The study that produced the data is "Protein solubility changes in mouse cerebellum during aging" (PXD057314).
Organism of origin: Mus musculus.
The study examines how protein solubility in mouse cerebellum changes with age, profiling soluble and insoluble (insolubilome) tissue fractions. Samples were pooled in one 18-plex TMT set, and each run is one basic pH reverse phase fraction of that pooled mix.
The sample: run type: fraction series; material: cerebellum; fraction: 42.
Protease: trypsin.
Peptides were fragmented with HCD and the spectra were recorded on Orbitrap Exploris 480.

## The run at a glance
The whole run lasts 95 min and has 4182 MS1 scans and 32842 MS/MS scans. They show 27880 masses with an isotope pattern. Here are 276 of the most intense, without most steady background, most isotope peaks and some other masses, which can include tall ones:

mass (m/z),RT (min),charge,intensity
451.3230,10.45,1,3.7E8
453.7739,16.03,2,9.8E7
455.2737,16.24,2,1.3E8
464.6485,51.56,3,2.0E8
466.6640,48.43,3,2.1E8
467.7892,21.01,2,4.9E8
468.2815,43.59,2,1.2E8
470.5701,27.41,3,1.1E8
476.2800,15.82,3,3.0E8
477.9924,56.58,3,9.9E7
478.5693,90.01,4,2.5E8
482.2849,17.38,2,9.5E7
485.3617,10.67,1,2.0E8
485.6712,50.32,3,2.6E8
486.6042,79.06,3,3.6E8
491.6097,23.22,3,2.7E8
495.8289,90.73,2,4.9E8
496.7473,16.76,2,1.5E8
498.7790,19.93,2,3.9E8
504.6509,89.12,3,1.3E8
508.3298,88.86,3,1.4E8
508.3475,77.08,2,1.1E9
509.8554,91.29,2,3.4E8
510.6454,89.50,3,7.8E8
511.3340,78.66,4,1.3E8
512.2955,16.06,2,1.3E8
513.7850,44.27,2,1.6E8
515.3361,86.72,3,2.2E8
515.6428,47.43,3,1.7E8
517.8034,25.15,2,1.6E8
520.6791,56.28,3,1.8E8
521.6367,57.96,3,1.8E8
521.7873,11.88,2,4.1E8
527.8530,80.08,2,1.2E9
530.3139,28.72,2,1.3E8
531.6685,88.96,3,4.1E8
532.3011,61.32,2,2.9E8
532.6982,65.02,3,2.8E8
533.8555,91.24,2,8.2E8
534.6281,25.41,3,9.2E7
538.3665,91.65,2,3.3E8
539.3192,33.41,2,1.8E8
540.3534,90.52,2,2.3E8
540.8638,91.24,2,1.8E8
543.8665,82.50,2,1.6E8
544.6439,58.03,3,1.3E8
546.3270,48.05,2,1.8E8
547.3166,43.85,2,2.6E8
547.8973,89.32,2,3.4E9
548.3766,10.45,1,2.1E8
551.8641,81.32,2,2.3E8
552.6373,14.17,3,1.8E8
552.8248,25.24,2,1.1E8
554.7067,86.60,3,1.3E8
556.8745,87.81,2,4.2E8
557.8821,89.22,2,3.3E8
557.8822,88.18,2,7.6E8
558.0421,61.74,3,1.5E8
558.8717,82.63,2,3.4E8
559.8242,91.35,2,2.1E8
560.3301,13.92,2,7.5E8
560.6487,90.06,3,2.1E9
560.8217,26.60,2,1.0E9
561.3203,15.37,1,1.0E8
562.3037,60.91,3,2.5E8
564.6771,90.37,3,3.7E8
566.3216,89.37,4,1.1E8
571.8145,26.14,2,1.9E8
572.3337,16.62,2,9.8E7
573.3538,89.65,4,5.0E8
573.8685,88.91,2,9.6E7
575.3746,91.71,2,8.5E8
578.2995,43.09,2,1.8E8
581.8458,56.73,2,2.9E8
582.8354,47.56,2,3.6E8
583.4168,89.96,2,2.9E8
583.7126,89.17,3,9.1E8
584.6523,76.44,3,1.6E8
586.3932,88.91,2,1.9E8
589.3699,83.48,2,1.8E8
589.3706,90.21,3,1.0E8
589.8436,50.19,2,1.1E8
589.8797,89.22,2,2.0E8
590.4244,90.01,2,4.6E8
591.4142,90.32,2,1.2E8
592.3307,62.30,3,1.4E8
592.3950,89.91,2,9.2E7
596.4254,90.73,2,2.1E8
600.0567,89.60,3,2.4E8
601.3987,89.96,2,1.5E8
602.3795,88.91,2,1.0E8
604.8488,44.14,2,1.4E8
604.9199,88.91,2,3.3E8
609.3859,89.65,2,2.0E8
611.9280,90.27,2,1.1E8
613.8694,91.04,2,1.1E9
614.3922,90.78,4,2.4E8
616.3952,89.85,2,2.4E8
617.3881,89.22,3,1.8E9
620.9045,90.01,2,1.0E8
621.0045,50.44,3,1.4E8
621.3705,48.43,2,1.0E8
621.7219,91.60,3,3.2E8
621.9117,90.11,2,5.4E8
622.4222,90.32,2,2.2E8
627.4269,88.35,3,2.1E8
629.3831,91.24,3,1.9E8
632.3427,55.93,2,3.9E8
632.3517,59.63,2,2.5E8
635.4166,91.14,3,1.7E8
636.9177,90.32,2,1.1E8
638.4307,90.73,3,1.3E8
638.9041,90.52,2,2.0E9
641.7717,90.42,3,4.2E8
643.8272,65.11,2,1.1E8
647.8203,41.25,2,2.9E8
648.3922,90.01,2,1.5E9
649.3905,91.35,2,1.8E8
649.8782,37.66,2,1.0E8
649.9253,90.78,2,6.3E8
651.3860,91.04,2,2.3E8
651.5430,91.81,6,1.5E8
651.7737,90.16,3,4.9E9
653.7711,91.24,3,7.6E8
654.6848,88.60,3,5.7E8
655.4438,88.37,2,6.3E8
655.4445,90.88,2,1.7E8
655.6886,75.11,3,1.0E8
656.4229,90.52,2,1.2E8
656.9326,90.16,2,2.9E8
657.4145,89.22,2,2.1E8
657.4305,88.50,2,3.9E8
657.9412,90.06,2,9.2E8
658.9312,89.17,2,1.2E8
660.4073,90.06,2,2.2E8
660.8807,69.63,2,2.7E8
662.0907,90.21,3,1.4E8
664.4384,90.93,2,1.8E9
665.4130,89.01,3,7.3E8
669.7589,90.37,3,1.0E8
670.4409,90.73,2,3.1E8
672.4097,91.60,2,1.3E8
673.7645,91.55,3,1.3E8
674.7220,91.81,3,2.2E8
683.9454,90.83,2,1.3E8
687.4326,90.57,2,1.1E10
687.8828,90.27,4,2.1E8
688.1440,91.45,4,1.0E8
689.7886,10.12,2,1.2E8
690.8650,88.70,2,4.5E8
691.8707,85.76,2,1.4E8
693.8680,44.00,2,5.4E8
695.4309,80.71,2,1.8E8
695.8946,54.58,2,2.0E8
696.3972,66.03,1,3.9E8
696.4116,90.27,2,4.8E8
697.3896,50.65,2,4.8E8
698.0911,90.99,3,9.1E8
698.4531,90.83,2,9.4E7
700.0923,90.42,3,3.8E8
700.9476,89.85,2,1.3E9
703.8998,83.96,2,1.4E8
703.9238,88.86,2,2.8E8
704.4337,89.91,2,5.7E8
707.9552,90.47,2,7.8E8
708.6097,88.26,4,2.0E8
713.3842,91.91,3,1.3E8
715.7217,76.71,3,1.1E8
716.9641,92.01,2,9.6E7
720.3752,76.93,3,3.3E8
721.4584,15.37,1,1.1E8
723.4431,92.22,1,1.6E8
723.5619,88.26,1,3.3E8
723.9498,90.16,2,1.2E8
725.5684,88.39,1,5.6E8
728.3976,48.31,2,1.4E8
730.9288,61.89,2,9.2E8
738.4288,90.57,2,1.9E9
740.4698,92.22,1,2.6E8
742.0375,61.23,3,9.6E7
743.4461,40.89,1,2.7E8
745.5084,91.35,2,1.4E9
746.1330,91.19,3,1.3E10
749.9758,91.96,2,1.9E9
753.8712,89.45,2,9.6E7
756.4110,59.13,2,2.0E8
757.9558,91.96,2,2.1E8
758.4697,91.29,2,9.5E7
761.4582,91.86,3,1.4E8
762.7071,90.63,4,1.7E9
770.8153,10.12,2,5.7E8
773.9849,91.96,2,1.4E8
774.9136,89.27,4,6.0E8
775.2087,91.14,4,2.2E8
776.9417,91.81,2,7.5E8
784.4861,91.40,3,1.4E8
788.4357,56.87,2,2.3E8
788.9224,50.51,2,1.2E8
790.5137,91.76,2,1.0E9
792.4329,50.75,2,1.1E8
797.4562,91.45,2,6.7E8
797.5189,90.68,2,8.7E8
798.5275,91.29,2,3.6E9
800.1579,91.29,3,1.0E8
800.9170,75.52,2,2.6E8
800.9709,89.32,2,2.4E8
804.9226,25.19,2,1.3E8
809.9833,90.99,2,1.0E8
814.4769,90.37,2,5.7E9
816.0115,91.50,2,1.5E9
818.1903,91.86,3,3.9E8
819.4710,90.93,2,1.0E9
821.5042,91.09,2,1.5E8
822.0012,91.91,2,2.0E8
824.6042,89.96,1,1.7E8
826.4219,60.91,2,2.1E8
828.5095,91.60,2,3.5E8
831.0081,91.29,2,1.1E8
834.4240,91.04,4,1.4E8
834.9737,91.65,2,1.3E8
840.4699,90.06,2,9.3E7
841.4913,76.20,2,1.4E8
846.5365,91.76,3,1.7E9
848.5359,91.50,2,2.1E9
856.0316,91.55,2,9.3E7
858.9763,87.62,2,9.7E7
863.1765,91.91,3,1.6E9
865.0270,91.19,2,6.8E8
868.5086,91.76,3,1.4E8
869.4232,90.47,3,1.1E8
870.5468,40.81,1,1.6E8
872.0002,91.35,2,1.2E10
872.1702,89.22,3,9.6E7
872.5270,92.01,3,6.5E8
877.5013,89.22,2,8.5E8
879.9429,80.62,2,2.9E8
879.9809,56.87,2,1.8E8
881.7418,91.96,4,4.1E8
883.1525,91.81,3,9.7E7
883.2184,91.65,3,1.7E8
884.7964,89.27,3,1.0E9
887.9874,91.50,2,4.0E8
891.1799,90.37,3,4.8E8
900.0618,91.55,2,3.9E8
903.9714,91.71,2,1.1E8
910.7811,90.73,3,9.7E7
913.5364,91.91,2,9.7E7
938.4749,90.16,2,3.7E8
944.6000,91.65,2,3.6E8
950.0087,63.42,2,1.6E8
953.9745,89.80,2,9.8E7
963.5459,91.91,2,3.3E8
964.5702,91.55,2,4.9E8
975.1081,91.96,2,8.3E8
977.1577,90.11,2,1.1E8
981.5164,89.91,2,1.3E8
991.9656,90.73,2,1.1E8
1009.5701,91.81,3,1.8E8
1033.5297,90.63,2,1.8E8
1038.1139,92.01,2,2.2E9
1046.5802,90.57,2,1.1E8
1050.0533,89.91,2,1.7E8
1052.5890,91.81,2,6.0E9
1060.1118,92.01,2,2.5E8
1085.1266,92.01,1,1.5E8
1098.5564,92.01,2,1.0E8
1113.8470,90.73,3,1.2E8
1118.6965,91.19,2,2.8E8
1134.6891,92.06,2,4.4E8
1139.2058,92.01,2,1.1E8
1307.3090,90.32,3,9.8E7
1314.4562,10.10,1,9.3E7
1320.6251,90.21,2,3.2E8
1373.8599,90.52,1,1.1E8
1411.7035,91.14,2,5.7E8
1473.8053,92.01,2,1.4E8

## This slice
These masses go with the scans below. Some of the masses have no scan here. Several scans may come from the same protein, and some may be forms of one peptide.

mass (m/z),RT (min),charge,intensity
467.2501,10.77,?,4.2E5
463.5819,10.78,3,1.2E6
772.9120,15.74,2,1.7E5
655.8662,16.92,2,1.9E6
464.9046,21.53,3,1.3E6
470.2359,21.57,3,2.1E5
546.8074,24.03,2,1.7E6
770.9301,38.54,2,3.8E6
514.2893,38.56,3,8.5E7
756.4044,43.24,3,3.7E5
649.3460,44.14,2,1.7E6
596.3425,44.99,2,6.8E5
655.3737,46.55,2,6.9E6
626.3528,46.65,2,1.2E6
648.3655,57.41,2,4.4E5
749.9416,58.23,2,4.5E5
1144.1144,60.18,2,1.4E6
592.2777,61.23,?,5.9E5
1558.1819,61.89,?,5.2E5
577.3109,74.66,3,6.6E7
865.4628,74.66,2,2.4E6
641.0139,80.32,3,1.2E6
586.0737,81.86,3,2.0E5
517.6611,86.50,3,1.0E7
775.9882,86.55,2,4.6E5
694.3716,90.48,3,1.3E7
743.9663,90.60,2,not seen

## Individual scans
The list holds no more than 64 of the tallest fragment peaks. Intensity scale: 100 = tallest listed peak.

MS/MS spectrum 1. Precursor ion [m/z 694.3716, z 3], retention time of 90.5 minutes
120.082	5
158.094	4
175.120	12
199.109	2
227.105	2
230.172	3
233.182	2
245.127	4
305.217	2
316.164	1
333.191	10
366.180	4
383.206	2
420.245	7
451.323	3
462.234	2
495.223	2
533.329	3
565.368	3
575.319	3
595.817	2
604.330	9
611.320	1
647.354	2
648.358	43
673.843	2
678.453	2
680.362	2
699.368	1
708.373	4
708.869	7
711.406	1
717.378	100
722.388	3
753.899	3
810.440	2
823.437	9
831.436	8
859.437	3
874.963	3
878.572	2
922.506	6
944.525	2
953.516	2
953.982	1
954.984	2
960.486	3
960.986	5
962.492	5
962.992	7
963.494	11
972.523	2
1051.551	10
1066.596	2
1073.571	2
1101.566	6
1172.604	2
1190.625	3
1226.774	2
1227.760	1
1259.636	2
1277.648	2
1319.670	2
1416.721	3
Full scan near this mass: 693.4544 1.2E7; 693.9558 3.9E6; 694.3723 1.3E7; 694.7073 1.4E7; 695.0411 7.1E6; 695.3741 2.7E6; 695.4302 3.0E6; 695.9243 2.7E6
Assignments:
* 175.120 = y1
* 333.191 = y3
* 462.234 = y4
* 575.319 = y5
* 722.388 = y6
* 823.437 = y7
* 922.506 = y8
* 1051.551 = y9
* 604.330 = y10²⁺
* 717.378 = y12²⁺
* 831.436 = y14²⁺
* 420.245 = b1
* 533.329 = b2
* 648.358 = b3
* 680.362 = b9²⁺
* 753.899 = b10²⁺
* 810.440 = b11²⁺
* 874.963 = b12²⁺
* 158.094 = y1-NH3
* 245.127 = y2-NH3
* 316.164 = y3-NH3
* 1190.625 = y10-NH3
* 595.817 = y10-NH3²⁺
* 1319.670 = y11-NH3
* 1416.721 = y12-NH3
* 708.373 = y12-H2O²⁺
* 708.869 = y12-NH3²⁺
* 199.109 = PE-CO internal
* 227.105 = PE internal
* 383.206 = PER internal
* 611.320 = PEREV internal
* 120.082 = imm(F)
* 305.217 = tag ion
Proposed peptide: (+304.21)-DLDPEREVTFLEASR
Chance of being right: 99%
From: Ras-related protein Rab-4B (Rab4b, Q91ZR1)

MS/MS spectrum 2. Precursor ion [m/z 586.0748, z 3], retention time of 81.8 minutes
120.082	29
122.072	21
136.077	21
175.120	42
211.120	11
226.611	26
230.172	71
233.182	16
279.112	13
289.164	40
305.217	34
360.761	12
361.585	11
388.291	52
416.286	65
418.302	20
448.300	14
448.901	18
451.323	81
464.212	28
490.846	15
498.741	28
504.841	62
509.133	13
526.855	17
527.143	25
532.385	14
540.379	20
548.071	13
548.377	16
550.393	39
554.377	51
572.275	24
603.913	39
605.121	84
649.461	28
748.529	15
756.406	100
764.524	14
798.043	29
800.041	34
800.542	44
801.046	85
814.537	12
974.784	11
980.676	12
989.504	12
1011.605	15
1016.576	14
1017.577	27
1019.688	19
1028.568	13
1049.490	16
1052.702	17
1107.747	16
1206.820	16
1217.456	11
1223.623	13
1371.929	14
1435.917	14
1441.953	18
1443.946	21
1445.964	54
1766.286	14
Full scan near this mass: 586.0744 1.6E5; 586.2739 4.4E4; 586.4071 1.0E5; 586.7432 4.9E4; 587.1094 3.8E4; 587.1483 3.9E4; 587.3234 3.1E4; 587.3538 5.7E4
Assignments:
* 451.323 = y1
* 550.393 = y2
* 649.461 = y3
* 748.529 = y4
* 1019.688 = y7
* 448.300 = b3²⁺
* 504.841 = b4²⁺
* 1107.747 = b5
* 554.377 = b5²⁺
* 1206.820 = b6
* 603.913 = b6²⁺
* 532.385 = y2-H2O
* 305.217 = tag ion
Proposed peptide: (+304.21)-K(+304.21)TGLVVVK(+304.21)
Chance of being right: 99%
From: Cytidine and dCMP deaminase domain-containing protein 1 (Cdadc1, Q8BMD5)

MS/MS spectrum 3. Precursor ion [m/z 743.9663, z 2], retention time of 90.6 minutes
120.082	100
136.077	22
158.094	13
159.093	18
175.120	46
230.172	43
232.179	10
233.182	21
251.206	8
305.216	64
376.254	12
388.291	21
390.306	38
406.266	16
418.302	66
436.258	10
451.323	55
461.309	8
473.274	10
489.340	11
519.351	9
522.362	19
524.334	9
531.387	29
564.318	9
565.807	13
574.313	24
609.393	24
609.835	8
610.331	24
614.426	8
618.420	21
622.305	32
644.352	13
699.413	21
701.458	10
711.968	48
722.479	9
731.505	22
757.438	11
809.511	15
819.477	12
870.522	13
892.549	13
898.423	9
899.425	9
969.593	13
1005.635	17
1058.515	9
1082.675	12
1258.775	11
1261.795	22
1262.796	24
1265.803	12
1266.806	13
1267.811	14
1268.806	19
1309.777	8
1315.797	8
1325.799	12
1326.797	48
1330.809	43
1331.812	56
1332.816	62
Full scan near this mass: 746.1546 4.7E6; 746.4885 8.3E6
Assignments:
* 451.323 = y1
* 522.362 = y2
* 609.393 = y3
* 722.479 = y4
* 809.511 = y5
* 418.302 = b1
* 531.387 = b2
* 892.549 = y6-CH4SO
* 1005.635 = y7-CH4SO
* 614.426 = b3-CH4SO
* 701.458 = b4-CH4SO
* 390.306 = a1
* 711.968 = precursor-CH4SO²⁺
* 305.216 = tag ion
Proposed peptide: (+304.21)-ILM(+15.99)SLSAK(+304.21)
Chance of being right: 99%
From: Inositol polyphosphate-5-phosphatase A (Inpp5a, Q7TNC9)

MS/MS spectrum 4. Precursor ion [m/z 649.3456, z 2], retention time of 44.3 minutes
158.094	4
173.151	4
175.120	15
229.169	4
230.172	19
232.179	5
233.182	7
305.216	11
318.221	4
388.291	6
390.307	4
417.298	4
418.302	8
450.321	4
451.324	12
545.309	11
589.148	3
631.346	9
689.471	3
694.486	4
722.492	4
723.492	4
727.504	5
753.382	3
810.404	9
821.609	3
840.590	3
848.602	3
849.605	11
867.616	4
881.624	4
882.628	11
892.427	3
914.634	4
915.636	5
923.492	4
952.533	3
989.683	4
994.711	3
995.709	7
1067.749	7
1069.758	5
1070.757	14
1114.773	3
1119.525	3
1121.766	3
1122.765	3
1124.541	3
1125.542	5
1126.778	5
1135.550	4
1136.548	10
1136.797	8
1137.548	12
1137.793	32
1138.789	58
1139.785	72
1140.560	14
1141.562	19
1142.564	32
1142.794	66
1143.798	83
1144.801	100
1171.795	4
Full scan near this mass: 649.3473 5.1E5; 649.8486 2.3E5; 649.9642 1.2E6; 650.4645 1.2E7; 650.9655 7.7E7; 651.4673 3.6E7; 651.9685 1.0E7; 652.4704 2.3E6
Assignments:
* 175.120 = y1
* 545.309 = y5
* 892.427 = y8
* 753.382 = b4
* 810.404 = b5
* 923.492 = b6
* 158.094 = y1-NH3
* 305.216 = tag ion
Proposed peptide: (+304.21)-TMSEGLAER
Chance of being right: 90%
From: Valine--tRNA ligase, mitochondrial (Vars2, Q3U2A8)

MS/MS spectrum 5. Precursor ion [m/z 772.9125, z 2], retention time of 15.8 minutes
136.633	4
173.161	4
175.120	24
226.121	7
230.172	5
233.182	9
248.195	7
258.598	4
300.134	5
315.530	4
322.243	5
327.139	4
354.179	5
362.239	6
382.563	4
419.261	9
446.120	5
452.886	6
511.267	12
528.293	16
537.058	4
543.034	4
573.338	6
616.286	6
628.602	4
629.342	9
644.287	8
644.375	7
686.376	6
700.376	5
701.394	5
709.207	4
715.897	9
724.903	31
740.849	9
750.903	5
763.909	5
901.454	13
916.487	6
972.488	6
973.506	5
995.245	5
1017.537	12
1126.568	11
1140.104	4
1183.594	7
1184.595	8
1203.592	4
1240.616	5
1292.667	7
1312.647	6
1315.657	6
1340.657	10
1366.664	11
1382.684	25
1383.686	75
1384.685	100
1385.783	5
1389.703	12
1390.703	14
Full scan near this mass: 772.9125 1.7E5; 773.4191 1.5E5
Assignments:
* 175.120 = y1
* 528.293 = y5
* 629.342 = y6
* 700.376 = y7
* 901.454 = y10
* 972.488 = y11
* 1126.568 = y13
* 1183.594 = y14
* 362.239 = b1
* 419.261 = b2
* 573.338 = b4
* 644.375 = b5
* 701.394 = b6
* 916.487 = b9
* 1017.537 = b10
* 511.267 = y5-NH3
* 763.909 = precursor-H2O²⁺
* 226.121 = PGA internal
* 354.179 = PGAQ internal
* 1184.595 = y14 isotope
Proposed peptide: (+304.21)-GGPGAGGSATPGAQR
Chance of being right: 99%
From: XK-related protein 6 (Xkr6, E9Q6C8)

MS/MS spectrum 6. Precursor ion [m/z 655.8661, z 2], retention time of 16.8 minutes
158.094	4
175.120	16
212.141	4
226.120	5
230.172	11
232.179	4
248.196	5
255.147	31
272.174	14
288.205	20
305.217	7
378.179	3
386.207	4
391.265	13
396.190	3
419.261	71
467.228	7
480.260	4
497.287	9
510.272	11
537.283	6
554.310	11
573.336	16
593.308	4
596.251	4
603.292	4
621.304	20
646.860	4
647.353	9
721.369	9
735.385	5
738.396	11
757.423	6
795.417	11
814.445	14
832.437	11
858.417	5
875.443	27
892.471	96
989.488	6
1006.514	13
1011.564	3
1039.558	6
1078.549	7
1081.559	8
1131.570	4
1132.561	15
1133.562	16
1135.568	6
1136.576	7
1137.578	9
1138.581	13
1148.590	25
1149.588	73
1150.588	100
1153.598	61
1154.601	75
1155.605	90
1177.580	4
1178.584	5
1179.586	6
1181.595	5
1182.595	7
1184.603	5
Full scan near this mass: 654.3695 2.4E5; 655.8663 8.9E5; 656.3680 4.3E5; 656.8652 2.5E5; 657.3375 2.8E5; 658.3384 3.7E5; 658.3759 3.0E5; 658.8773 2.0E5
Assignments:
* 175.120 = y1
* 272.174 = y2
* 497.287 = y4
* 554.310 = y5
* 738.396 = y7
* 795.417 = y8
* 892.471 = y9
* 419.261 = b1
* 573.336 = b3
* 757.423 = b5
* 814.445 = b6
* 1039.558 = b8
* 158.094 = y1-NH3
* 255.147 = y2-NH3
* 480.260 = y4-NH3
* 537.283 = y5-NH3
* 721.369 = y7-NH3
* 875.443 = y9-NH3
* 391.265 = a1
* 1011.564 = a8
* 646.860 = precursor-H2O²⁺
* 647.353 = precursor-NH3²⁺
* 396.190 = PGPSG internal
* 467.228 = PSGPQ internal
* 305.217 = tag ion
Proposed peptide: (+304.21)-NPGPSGPQPR
Chance of being right: 99%
From: Syntaxin-12 (Stx12, Q9ER00)

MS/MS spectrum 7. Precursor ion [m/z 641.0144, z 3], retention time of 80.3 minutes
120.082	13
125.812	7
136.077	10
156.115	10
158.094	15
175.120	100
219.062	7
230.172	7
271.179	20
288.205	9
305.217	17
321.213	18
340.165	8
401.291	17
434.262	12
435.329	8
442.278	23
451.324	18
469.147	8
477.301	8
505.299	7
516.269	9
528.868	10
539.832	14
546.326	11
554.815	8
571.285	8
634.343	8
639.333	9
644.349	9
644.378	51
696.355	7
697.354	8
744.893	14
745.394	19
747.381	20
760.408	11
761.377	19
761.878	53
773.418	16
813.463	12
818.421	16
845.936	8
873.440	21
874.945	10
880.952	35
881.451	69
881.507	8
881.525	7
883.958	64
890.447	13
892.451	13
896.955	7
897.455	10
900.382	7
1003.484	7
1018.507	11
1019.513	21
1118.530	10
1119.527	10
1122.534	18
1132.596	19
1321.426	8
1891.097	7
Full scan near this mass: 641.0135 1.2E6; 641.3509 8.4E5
Assignments:
* 175.120 = y1
* 288.205 = y2
* 401.291 = y3
* 644.378 = y5
* 890.447 = y7
* 1018.507 = y8
* 644.349 = y10²⁺
* 434.262 = b1
* 505.299 = b2
* 634.343 = b3
* 639.333 = b8²⁺
* 696.355 = b9²⁺
* 158.094 = y1-NH3
* 271.179 = y2-NH3
* 773.418 = b4-NH3
* 477.301 = a2
* 305.217 = tag ion
Proposed peptide: (+304.21)-EAERLQMDNELLR
Chance of being right: 99%
From: Upstream stimulatory factor 2 (Usf2, Q64705)

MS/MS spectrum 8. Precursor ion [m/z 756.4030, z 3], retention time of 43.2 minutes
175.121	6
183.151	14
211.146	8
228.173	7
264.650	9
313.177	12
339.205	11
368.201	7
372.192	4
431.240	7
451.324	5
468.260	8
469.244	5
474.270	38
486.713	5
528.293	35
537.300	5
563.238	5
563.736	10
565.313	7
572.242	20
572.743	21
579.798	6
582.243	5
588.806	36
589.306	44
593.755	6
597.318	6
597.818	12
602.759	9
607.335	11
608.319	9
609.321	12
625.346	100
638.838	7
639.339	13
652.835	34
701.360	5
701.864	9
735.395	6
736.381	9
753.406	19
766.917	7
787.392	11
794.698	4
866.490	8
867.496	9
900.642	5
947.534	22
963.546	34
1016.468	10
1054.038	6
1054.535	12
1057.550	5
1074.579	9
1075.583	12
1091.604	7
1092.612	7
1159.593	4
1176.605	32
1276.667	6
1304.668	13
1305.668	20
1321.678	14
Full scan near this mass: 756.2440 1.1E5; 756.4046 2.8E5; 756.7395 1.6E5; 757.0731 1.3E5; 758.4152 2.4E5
Assignments:
* 175.121 = y1
* 431.240 = y5
* 528.293 = y6
* 264.650 = y6²⁺
* 625.346 = y7
* 313.177 = y7²⁺
* 753.406 = y8
* 866.490 = y9
* 963.546 = y10
* 1091.604 = y11
* 947.534 = b7
* 474.270 = b7²⁺
* 1176.605 = b10
* 588.806 = b10²⁺
* 1304.668 = b11
* 652.835 = b11²⁺
* 701.360 = b12²⁺
* 608.319 = y7-NH3
* 736.381 = y8-NH3
* 1074.579 = y11-NH3
* 579.798 = b10-H2O²⁺
* 1276.667 = a11
* 183.151 = PL-CO internal
* 211.146 = PL internal
* 339.205 = QPL internal
* 589.306 = b10²⁺ isotope
* 867.496 = y9 isotope
* 1075.583 = y11-NH3 isotope
* 1092.612 = y11 isotope
* 1305.668 = b11 isotope
Proposed peptide: (+304.21)-RSAAAADGGDQPLQPPGAAGR
Chance of being right: 90%
From: XK-related protein 6 (Xkr6, E9Q6C8)

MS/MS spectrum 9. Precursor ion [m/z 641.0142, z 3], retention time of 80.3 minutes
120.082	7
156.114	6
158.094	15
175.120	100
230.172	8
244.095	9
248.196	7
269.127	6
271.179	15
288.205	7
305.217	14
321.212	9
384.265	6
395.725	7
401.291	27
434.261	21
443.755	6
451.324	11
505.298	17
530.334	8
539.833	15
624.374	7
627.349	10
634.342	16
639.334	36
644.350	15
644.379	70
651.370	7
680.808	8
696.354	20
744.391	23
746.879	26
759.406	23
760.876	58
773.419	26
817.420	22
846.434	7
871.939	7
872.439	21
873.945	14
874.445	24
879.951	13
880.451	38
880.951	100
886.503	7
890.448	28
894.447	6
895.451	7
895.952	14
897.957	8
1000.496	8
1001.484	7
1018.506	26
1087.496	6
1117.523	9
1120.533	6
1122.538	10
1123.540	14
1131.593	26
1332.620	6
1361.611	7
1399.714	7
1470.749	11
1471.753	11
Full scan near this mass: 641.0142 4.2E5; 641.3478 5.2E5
Same precursor as scan 7 and at about the same time. The peaks in common include that scan's b9²⁺, y1, y2, y3, y5, y7, y8 and y10²⁺.
Assignments:
* 175.120 = y1
* 288.205 = y2
* 401.291 = y3
* 530.334 = y4
* 644.379 = y5
* 759.406 = y6
* 890.448 = y7
* 1018.506 = y8
* 1131.593 = y9
* 644.350 = y10²⁺
* 744.391 = y12²⁺
* 434.261 = b1
* 505.298 = b2
* 634.342 = b3
* 395.725 = b4²⁺
* 639.334 = b8²⁺
* 696.354 = b9²⁺
* 760.876 = b10²⁺
* 817.420 = b11²⁺
* 158.094 = y1-NH3
* 271.179 = y2-NH3
* 384.265 = y3-NH3
* 627.349 = y5-NH3
* 872.439 = y7-H2O
* 1000.496 = y8-H2O
* 1001.484 = y8-NH3
* 1399.714 = y11-NH3
* 1470.749 = y12-NH3
* 773.419 = b4-NH3
* 886.503 = b5-NH3
* 443.755 = b5-NH3²⁺
* 244.095 = NE internal
* 305.217 = tag ion
* 1471.753 = y12-NH3 isotope
Proposed peptide: (+304.21)-EAERLQMDNELLR
Chance of being right: 99%
From: Upstream stimulatory factor 2 (Usf2, Q64705)

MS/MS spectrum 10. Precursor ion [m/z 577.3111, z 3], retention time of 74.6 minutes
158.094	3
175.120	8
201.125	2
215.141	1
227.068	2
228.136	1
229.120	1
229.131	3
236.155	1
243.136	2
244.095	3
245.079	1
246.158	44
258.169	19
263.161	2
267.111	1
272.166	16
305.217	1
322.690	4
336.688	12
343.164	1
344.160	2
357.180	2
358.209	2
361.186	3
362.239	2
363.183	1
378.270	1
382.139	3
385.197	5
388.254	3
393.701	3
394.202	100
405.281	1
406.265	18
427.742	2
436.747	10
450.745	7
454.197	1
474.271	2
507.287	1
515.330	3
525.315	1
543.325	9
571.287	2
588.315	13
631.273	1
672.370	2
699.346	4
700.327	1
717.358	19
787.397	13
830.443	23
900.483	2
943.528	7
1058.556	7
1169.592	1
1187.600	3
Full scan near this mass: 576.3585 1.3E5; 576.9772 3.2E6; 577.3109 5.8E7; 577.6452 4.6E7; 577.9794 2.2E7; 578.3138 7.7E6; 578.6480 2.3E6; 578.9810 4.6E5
Assignments:
* 175.120 = y1
* 246.158 = y2
* 361.186 = y3
* 474.271 = y4
* 588.315 = y5
* 717.358 = y6
* 830.443 = y7
* 943.528 = y8
* 1058.556 = y9
* 1187.600 = y10
* 406.265 = b1
* 543.325 = b2
* 272.166 = b2²⁺
* 672.370 = b3
* 336.688 = b3²⁺
* 787.397 = b4
* 394.202 = b4²⁺
* 900.483 = b5
* 450.745 = b5²⁺
* 507.287 = b6²⁺
* 158.094 = y1-NH3
* 229.131 = y2-NH3
* 344.160 = y3-NH3
* 571.287 = y5-NH3
* 699.346 = y6-H2O
* 700.327 = y6-NH3
* 1169.592 = y10-H2O
* 525.315 = b2-H2O
* 263.161 = b2-H2O²⁺
* 385.197 = b4-H2O²⁺
* 378.270 = a1
* 515.330 = a2
* 201.125 = DI-CO internal
* 215.141 = LE-CO internal
* 227.068 = ED-H2O internal
* 228.136 = NL internal
* 229.120 = DI internal
* 243.136 = LE internal
* 244.095 = EN internal
* 245.079 = ED internal
* 267.111 = HE internal
* 343.164 = NLD internal
* 357.180 = LEN internal
* 382.139 = HED internal
* 305.217 = tag ion
Proposed peptide: (+304.21)-THEDILENLDAR
Chance of being right: 99%
From: 3-mercaptopyruvate sulfurtransferase (Mpst, Q99J99)

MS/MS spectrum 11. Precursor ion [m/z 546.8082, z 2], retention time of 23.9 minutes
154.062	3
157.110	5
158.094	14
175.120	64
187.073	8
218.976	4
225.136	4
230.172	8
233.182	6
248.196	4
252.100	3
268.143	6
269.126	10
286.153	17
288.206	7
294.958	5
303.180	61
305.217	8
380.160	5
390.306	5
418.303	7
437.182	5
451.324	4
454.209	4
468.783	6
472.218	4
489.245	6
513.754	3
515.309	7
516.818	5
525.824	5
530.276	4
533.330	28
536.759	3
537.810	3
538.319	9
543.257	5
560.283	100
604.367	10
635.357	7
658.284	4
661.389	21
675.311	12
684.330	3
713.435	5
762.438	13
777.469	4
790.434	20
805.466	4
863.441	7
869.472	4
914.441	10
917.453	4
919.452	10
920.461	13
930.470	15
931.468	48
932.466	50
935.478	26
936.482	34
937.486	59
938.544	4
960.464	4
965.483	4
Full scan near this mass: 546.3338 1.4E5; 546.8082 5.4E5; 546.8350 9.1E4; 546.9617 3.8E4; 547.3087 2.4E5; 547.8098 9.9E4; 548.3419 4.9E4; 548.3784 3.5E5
Assignments:
* 175.120 = y1
* 303.180 = y2
* 489.245 = y4
* 560.283 = y5
* 675.311 = y6
* 418.303 = b1
* 533.330 = b2
* 604.367 = b3
* 661.389 = b4
* 790.434 = b5
* 157.110 = y1-H2O
* 158.094 = y1-NH3
* 286.153 = y2-NH3
* 472.218 = y4-NH3
* 543.257 = y5-NH3
* 658.284 = y6-NH3
* 390.306 = a1
* 762.438 = a5
* 187.073 = DA internal
* 305.217 = tag ion
Proposed peptide: (+304.21)-LDAGEQR
Chance of being right: 99%
From: Archaemetzincin-2 (Amz2, Q400C8)

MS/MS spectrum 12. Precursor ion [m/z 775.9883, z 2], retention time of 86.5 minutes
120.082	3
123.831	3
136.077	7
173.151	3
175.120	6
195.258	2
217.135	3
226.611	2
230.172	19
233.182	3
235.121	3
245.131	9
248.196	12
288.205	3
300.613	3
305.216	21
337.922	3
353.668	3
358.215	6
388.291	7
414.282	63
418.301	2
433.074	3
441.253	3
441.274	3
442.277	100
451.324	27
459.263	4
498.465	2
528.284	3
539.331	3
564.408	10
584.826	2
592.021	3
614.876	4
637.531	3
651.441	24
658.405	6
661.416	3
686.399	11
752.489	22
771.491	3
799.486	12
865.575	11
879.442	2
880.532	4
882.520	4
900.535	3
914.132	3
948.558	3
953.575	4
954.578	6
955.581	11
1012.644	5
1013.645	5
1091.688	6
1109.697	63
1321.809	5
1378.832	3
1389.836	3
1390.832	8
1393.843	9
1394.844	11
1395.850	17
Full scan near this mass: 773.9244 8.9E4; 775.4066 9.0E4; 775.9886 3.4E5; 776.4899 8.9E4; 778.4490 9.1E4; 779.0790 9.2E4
Assignments:
* 451.324 = y1
* 564.408 = y2
* 651.441 = y3
* 752.489 = y4
* 865.575 = y5
* 1012.644 = y6
* 1109.697 = y7
* 442.277 = b1
* 539.331 = b2
* 686.399 = b3
* 799.486 = b4
* 900.535 = b5
* 1091.688 = y7-H2O
* 882.520 = b5-H2O
* 414.282 = a1
* 658.405 = a3
* 771.491 = a4
* 217.135 = PF-CO internal
* 245.131 = PF internal
* 358.215 = PFL internal
* 459.263 = PFLT internal
* 120.082 = imm(F)
* 305.216 = tag ion
* 1013.645 = y6 isotope
Proposed peptide: (+304.21)-HPFLTSLK(+304.21)
Chance of being right: 99%
From: RAC-gamma serine/threonine-protein kinase (Akt3, Q9WUA6)

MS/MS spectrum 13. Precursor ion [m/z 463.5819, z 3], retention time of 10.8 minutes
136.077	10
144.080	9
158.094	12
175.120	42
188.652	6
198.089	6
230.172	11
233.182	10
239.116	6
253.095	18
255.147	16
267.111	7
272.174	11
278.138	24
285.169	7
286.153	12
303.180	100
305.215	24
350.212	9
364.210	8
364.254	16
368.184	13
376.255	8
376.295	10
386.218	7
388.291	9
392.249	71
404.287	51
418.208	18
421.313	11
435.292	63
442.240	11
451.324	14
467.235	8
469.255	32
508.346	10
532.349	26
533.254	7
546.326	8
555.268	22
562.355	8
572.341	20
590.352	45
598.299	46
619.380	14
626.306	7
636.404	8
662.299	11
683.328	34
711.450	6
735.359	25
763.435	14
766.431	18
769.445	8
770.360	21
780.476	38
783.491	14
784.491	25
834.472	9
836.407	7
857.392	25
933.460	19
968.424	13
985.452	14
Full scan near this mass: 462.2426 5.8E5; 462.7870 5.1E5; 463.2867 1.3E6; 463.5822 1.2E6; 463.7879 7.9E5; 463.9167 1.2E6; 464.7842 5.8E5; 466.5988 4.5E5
Assignments:
* 175.120 = y1
* 303.180 = y2
* 418.208 = y3
* 555.268 = y4
* 278.138 = y4²⁺
* 626.306 = y5
* 683.328 = y6
* 770.360 = y7
* 857.392 = y8
* 985.452 = y9
* 404.287 = b1
* 532.349 = b2
* 619.380 = b3
* 763.435 = b5
* 834.472 = b6
* 158.094 = y1-NH3
* 285.169 = y2-H2O
* 286.153 = y2-NH3
* 968.424 = y9-NH3
* 376.295 = a1
* 305.215 = tag ion
Proposed peptide: (+304.21)-VQSSGAHDQR
Chance of being right: 99%
From: Regulator of G-protein signaling 14 (Rgs14, P97492)

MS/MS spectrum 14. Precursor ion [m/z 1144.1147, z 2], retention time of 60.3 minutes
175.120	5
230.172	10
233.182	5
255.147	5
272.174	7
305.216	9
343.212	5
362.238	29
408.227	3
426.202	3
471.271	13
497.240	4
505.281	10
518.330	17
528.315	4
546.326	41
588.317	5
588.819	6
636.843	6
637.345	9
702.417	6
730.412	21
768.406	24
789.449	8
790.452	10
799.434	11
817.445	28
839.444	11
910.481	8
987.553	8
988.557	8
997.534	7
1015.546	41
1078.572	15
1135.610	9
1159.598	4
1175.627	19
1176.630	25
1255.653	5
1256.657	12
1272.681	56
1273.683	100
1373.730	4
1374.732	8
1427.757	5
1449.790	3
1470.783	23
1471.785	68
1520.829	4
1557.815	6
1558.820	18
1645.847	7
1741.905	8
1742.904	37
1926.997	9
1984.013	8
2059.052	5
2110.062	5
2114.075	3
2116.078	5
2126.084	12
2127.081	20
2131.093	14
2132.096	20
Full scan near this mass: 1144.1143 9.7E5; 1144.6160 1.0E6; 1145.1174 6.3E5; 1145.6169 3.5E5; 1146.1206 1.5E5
Assignments:
* 175.120 = y1
* 272.174 = y2
* 343.212 = y3
* 471.271 = y4
* 768.406 = y7
* 839.444 = y8
* 910.481 = y9
* 1078.572 = y11
* 1175.627 = y12
* 588.317 = y12²⁺
* 1272.681 = y13
* 636.843 = y13²⁺
* 1373.730 = y14
* 1470.783 = y15
* 1557.815 = y16
* 1741.905 = y18
* 362.238 = b1
* 546.326 = b3
* 730.412 = b5
* 817.445 = b6
* 1015.546 = b8
* 255.147 = y2-NH3
* 1255.653 = y13-NH3
* 528.315 = b3-H2O
* 799.434 = b6-H2O
* 997.534 = b8-H2O
* 1926.997 = b18-H2O
* 518.330 = a3
* 702.417 = a5
* 789.449 = a6
* 987.553 = a8
* 1135.610 = precursor-NH3²⁺
* 408.227 = PPAAA internal
* 426.202 = PAEQ internal
* 497.240 = PAEQA internal
* 505.281 = PPPAAA internal
* 305.216 = tag ion
* 588.819 = y12²⁺ isotope
* 988.557 = a8 isotope
* 1176.630 = y12 isotope
Proposed peptide: (+304.21)-GPSPSSPTPPPAAAPAEQAPR
Chance of being right: 99%
From: Glucocorticoid-induced transcript 1 protein (Glcci1, Q8K3I9)

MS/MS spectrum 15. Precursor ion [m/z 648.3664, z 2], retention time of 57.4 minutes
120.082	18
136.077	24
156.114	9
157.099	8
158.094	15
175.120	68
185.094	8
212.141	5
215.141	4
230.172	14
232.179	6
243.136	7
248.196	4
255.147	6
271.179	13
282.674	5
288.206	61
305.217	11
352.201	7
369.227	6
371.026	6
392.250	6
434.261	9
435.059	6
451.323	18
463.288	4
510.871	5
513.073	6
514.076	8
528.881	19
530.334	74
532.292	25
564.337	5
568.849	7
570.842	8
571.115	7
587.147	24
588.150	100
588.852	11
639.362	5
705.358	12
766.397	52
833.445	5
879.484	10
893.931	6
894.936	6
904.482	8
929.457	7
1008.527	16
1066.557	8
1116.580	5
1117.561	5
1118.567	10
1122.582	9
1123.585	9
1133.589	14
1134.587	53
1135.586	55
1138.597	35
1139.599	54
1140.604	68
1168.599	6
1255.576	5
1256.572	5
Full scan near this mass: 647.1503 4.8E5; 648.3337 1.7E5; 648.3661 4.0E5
Assignments:
* 175.120 = y1
* 288.206 = y2
* 530.334 = y4
* 833.445 = y7
* 904.482 = y8
* 392.250 = b1
* 463.288 = b2
* 564.337 = b3
* 766.397 = b5
* 879.484 = b6
* 1008.527 = b7
* 158.094 = y1-NH3
* 271.179 = y2-NH3
* 639.362 = precursor-H2O²⁺
* 305.217 = tag ion
Proposed peptide: (+304.21)-SATSDLELR
Chance of being right: 99%
From: Striated muscle-specific serine/threonine-protein kinase (Speg, Q62407)

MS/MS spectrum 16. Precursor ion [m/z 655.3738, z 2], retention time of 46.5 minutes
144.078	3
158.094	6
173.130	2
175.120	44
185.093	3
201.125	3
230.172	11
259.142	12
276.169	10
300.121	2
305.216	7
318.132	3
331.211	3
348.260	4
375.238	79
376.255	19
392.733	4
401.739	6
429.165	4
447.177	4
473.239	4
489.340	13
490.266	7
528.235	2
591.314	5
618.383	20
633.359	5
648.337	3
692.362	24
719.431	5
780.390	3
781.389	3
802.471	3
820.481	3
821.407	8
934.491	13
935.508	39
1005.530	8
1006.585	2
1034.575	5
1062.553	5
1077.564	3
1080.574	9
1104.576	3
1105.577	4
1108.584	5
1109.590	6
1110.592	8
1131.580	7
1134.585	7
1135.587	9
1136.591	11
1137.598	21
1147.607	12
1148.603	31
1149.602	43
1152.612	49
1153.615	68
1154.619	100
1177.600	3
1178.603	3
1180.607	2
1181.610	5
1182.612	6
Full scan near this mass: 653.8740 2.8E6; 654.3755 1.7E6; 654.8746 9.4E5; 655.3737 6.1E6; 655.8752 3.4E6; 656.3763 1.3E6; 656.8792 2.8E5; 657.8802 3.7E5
Assignments:
* 175.120 = y1
* 276.169 = y2
* 375.238 = y3
* 490.266 = y4
* 591.314 = y5
* 692.362 = y6
* 821.407 = y7
* 934.491 = y8
* 376.255 = b1
* 489.340 = b2
* 618.383 = b3
* 719.431 = b4
* 820.481 = b5
* 935.508 = b6
* 1034.575 = b7
* 158.094 = y1-NH3
* 259.142 = y2-NH3
* 473.239 = y4-NH3
* 802.471 = b5-H2O
* 348.260 = a1
* 1006.585 = a7
* 300.121 = TTD-H2O internal
* 318.132 = TTD internal
* 447.177 = ETTD internal
* 305.216 = tag ion
Proposed peptide: (+304.21)-AIETTDVTR
Chance of being right: 99%
From: Ubiquitin carboxyl-terminal hydrolase 47 (Usp47, Q8BY87)

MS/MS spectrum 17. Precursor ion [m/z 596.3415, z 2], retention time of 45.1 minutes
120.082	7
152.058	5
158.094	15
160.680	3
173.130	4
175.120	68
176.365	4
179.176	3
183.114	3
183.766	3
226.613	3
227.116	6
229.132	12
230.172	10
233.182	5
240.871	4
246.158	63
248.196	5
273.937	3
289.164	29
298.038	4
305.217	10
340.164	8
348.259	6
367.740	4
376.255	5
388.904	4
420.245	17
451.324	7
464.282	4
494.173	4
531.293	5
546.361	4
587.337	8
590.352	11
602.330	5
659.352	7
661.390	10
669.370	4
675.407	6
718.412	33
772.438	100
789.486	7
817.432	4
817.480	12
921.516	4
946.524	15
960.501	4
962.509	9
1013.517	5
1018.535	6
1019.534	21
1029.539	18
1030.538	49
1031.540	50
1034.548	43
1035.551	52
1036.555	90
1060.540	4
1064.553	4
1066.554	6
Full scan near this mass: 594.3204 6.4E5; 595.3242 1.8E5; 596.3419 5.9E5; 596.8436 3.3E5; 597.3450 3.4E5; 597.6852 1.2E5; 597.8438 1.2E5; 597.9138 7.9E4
Assignments:
* 175.120 = y1
* 246.158 = y2
* 531.293 = y5
* 602.330 = y6
* 659.352 = y7
* 772.438 = y8
* 420.245 = b1
* 590.352 = b3
* 661.390 = b4
* 718.412 = b5
* 817.480 = b6
* 946.524 = b7
* 158.094 = y1-NH3
* 229.132 = y2-NH3
* 789.486 = a6
* 587.337 = precursor-H2O²⁺
* 305.217 = tag ion
Proposed peptide: (+304.21)-DLGAGVEAR
Chance of being right: 99%
From: Chloride intracellular channel protein 6 (Clic6, Q8BHB9)

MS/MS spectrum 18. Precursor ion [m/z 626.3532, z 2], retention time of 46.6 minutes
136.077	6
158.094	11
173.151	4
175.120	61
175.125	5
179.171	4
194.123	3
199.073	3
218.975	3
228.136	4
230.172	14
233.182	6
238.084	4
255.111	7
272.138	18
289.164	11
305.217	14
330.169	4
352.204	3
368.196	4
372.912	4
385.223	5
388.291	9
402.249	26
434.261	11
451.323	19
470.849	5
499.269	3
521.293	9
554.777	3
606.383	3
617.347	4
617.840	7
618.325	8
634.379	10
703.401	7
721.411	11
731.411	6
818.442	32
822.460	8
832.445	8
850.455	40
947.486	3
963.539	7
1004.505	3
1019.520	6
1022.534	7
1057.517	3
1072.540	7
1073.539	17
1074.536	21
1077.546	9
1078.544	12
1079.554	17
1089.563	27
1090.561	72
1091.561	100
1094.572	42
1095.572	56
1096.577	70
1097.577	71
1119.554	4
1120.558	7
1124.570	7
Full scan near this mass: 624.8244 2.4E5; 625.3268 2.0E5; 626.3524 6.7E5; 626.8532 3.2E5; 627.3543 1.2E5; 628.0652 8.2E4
Assignments:
* 175.120 = y1
* 289.164 = y2
* 402.249 = y3
* 618.325 = y5
* 731.411 = y6
* 818.442 = y7
* 434.261 = b1
* 521.293 = b2
* 634.379 = b3
* 721.411 = b4
* 850.455 = b5
* 963.539 = b6
* 158.094 = y1-NH3
* 272.138 = y2-NH3
* 385.223 = y3-NH3
* 703.401 = b4-H2O
* 832.445 = b5-H2O
* 606.383 = a3
* 822.460 = a5
* 617.347 = precursor-H2O²⁺
* 617.840 = precursor-NH3²⁺
* 330.169 = LSE internal
* 305.217 = tag ion
Proposed peptide: (+304.21)-ESLSEINR
Chance of being right: 99%
From: Rho family-interacting cell polarization regulator 2 (Ripor2, Q80U16)

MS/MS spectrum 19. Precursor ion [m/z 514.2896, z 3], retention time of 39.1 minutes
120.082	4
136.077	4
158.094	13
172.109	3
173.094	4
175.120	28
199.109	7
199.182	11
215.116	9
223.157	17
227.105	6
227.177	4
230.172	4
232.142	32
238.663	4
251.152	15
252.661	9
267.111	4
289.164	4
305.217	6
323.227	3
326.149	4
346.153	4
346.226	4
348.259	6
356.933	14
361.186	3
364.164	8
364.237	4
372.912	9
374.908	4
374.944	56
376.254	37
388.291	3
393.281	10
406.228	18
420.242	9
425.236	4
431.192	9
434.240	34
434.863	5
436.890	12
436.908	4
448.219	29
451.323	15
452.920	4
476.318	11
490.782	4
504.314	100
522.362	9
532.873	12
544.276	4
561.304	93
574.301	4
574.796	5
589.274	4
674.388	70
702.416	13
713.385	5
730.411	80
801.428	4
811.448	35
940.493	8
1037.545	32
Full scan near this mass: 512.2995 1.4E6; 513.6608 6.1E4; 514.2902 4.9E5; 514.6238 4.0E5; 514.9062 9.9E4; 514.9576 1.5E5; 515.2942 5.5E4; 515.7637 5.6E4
Assignments:
* 175.120 = y1
* 232.142 = y2
* 361.186 = y3
* 448.219 = y4
* 561.304 = y5
* 674.388 = y6
* 811.448 = y7
* 406.228 = y7²⁺
* 940.493 = y8
* 1037.545 = y9
* 376.254 = b1
* 504.314 = b2
* 730.411 = b4
* 434.240 = b5²⁺
* 490.782 = b6²⁺
* 158.094 = y1-NH3
* 215.116 = y2-NH3
* 431.192 = y4-NH3
* 544.276 = y5-NH3
* 574.301 = y10-H2O²⁺
* 574.796 = y10-NH3²⁺
* 713.385 = b4-NH3
* 425.236 = b5-H2O²⁺
* 348.259 = a1
* 476.318 = a2
* 702.416 = a4
* 199.109 = PE-CO internal
* 199.182 = II-CO internal
* 223.157 = HI-CO internal
* 227.105 = PE internal
* 227.177 = II internal
* 251.152 = HI internal
* 267.111 = EH internal
* 346.153 = PEH-H2O internal
* 364.164 = PEH internal
* 364.237 = HII internal
* 305.217 = tag ion
Proposed peptide: (+304.21)-AQPEHIISEGR
Chance of being right: 99%
From: 3-mercaptopyruvate sulfurtransferase (Mpst, Q99J99)

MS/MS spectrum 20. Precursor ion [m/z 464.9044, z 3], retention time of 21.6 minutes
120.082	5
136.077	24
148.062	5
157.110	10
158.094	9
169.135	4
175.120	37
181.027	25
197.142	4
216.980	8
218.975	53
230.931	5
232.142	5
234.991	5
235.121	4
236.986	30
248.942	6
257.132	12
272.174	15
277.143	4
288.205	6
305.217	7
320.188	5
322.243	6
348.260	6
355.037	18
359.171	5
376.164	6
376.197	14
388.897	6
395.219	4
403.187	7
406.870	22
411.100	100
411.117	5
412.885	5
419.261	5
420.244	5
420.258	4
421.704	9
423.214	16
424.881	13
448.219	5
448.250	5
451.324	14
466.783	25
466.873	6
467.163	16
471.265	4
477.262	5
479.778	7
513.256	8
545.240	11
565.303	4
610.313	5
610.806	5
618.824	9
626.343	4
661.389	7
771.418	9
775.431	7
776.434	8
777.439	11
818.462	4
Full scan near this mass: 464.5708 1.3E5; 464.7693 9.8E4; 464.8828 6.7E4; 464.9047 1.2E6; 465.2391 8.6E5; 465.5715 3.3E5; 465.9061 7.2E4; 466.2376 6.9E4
Assignments:
* 175.120 = y1
* 232.142 = y2
* 448.219 = y4
* 420.244 = b1
* 477.262 = b2
* 157.110 = y1-H2O
* 158.094 = y1-NH3
* 305.217 = tag ion
Proposed peptide: (+304.21)-DGSMLHSEGR
Chance of being right: 90%
From: Striated muscle-specific serine/threonine-protein kinase (Speg, Q62407)

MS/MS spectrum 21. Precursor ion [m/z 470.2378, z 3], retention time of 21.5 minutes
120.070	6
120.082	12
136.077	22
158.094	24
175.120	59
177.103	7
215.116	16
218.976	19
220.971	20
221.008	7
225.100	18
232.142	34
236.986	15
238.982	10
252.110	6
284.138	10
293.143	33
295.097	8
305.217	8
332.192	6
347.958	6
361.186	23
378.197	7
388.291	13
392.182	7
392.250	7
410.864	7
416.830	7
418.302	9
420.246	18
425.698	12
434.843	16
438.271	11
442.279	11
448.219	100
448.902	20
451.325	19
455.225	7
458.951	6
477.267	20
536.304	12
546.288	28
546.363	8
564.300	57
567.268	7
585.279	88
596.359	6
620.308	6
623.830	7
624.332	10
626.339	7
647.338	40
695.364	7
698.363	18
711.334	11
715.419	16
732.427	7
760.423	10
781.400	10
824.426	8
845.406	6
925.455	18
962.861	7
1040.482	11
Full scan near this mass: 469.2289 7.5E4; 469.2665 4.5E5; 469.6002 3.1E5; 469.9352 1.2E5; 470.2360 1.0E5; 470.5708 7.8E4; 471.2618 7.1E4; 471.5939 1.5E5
Compared with scan 20, this peptide measures about 16.00 Da heavier. Shared peaks include scan 20's b1, b2, y1, y2 and y4.
Assignments:
* 175.120 = y1
* 232.142 = y2
* 361.186 = y3
* 448.219 = y4
* 585.279 = y5
* 293.143 = y5²⁺
* 698.363 = y6
* 845.406 = y7
* 420.246 = b1
* 477.267 = b2
* 564.300 = b3
* 711.334 = b4
* 824.426 = b5
* 158.094 = y1-NH3
* 215.116 = y2-NH3
* 567.268 = y5-H2O
* 284.138 = y5-H2O²⁺
* 781.400 = y7-CH4SO
* 925.455 = y9-CH4SO
* 546.288 = b3-H2O
* 647.338 = b4-CH4SO
* 760.423 = b5-CH4SO
* 392.250 = a1
* 536.304 = a3
* 448.902 = precursor-CH4SO³⁺
* 225.100 = HS internal
* 305.217 = tag ion
Proposed peptide: (+304.21)-DGSM(+15.99)LHSEGR
Chance of being right: 99%
From: Striated muscle-specific serine/threonine-protein kinase (Speg, Q62407)

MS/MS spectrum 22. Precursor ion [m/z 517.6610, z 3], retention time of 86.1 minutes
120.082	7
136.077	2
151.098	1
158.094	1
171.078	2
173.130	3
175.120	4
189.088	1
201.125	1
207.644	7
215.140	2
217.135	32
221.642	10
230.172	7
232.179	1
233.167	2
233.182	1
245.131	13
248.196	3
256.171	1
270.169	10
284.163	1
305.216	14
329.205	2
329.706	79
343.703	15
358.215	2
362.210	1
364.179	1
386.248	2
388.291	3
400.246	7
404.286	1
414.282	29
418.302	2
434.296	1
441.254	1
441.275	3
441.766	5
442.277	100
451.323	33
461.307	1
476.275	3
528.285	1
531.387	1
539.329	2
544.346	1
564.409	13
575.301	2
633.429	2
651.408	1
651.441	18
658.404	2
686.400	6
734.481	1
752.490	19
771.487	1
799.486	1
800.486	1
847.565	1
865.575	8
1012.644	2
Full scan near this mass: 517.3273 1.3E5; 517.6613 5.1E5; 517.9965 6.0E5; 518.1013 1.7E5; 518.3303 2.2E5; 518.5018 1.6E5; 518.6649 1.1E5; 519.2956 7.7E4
The same neutral mass as scan 12, in a different charge state and at about the same time. Recurring here: that scan's b3, b4, y1, y2, y3, y4, y5 and y6.
Assignments:
* 451.323 = y1
* 564.409 = y2
* 651.441 = y3
* 752.490 = y4
* 865.575 = y5
* 1012.644 = y6
* 442.277 = b1
* 221.642 = b1²⁺
* 539.329 = b2
* 270.169 = b2²⁺
* 686.400 = b3
* 343.703 = b3²⁺
* 799.486 = b4
* 400.246 = b4²⁺
* 434.296 = y1-NH3
* 633.429 = y3-H2O
* 734.481 = y4-H2O
* 847.565 = y5-H2O
* 441.766 = b5-H2O²⁺
* 414.282 = a1
* 658.404 = a3
* 771.487 = a4
* 171.078 = TS-H2O internal
* 173.130 = SL-CO internal
* 189.088 = TS internal
* 201.125 = SL internal
* 215.140 = LT internal
* 217.135 = PF-CO internal
* 245.131 = PF internal
* 358.215 = PFL internal
* 362.210 = FLT internal
* 120.082 = imm(F)
* 305.216 = tag ion
* 800.486 = b4 isotope
Proposed peptide: (+304.21)-HPFLTSLK(+304.21)
Chance of being right: 99%
From: RAC-gamma serine/threonine-protein kinase (Akt3, Q9WUA6)

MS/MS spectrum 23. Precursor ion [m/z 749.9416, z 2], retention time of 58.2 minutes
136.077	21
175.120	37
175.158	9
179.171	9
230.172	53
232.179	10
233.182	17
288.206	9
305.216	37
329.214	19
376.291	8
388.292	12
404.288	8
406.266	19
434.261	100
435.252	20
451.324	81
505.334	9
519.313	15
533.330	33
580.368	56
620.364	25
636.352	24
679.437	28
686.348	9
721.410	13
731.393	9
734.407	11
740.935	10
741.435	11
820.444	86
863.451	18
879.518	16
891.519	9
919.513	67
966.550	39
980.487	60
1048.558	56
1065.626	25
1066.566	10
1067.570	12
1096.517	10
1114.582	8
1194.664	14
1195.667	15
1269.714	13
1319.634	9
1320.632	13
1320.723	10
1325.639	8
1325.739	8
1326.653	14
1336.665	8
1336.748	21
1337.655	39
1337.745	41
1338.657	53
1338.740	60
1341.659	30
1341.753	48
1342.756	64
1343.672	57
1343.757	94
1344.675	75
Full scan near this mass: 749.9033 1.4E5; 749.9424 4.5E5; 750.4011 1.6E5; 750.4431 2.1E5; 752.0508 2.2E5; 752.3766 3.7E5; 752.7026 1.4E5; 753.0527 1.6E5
Assignments:
* 451.324 = y1
* 580.368 = y2
* 679.437 = y3
* 879.518 = y5
* 966.550 = y6
* 1065.626 = y7
* 434.261 = b1
* 533.330 = b2
* 620.364 = b3
* 820.444 = b5
* 919.513 = b6
* 1048.558 = b7
* 731.393 = b4-H2O
* 406.266 = a1
* 505.334 = a2
* 891.519 = a6
* 740.935 = precursor-H2O²⁺
* 305.216 = tag ion
* 741.435 = precursor-H2O²⁺ isotope
Proposed peptide: (+304.21)-EVSEAVEK(+304.21)
Chance of being right: 98%
From: Megakaryocyte-associated tyrosine-protein kinase (Matk, P41242)

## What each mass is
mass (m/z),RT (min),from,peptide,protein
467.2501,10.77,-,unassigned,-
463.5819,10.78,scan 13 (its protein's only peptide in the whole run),(+304.21)-VQSSGAHDQR,Rgs14 (rests on one peptide)
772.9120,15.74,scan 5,(+304.21)-GGPGAGGSATPGAQR,Xkr6
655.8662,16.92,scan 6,(+304.21)-NPGPSGPQPR,Stx12
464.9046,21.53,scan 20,(+304.21)-DGSMLHSEGR,Speg
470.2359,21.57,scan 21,(+304.21)-DGSM(+15.99)LHSEGR,Speg
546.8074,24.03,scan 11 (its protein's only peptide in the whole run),(+304.21)-LDAGEQR,Amz2 (rests on one peptide)
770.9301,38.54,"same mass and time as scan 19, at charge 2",(+304.21)-AQPEHIISEGR,Mpst
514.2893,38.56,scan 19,(+304.21)-AQPEHIISEGR,Mpst
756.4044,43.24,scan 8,(+304.21)-RSAAAADGGDQPLQPPGAAGR,Xkr6
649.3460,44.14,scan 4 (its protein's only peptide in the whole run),(+304.21)-TMSEGLAER,Vars2 (rests on one peptide)
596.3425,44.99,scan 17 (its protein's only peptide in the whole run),(+304.21)-DLGAGVEAR,Clic6 (rests on one peptide)
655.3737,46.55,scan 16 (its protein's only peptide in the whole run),(+304.21)-AIETTDVTR,Usp47 (rests on one peptide)
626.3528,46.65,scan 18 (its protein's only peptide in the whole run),(+304.21)-ESLSEINR,Ripor2 (rests on one peptide)
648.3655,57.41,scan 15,(+304.21)-SATSDLELR,Speg
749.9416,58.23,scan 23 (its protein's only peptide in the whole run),(+304.21)-EVSEAVEK(+304.21),Matk (rests on one peptide)
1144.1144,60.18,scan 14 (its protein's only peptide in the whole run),(+304.21)-GPSPSSPTPPPAAAPAEQAPR,Glcci1 (rests on one peptide)
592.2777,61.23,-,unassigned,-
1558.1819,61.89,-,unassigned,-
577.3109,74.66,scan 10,(+304.21)-THEDILENLDAR,Mpst
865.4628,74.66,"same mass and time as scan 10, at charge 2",(+304.21)-THEDILENLDAR,Mpst
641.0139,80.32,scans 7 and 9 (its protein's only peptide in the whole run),(+304.21)-EAERLQMDNELLR,Usf2 (rests on one peptide)
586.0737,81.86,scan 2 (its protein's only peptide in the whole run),(+304.21)-K(+304.21)TGLVVVK(+304.21),Cdadc1 (rests on one peptide)
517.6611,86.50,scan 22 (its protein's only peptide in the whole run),(+304.21)-HPFLTSLK(+304.21),Akt3 (rests on one peptide)
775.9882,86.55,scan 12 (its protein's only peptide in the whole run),(+304.21)-HPFLTSLK(+304.21),Akt3 (rests on one peptide)
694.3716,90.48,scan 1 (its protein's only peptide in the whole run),(+304.21)-DLDPEREVTFLEASR,Rab4b (rests on one peptide)
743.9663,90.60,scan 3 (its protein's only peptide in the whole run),(+304.21)-ILM(+15.99)SLSAK(+304.21),Inpp5a (rests on one peptide)

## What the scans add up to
- Scans 5 and 8: 2 peptides of XK-related protein 6 (Xkr6, E9Q6C8). These scans cover residues 82-102 and 215-229 of its 638 residues.
- Scans 10 and 19: 2 peptides of 3-mercaptopyruvate sulfurtransferase (Mpst, Q99J99). These scans cover residues 165-176 and 283-293 of its 297 residues.
- Scans 15, 20 and 21: 2 peptides of Striated muscle-specific serine/threonine-protein kinase (Speg, Q62407). These scans cover residues 490-498 and 763-772 of its 3262 residues.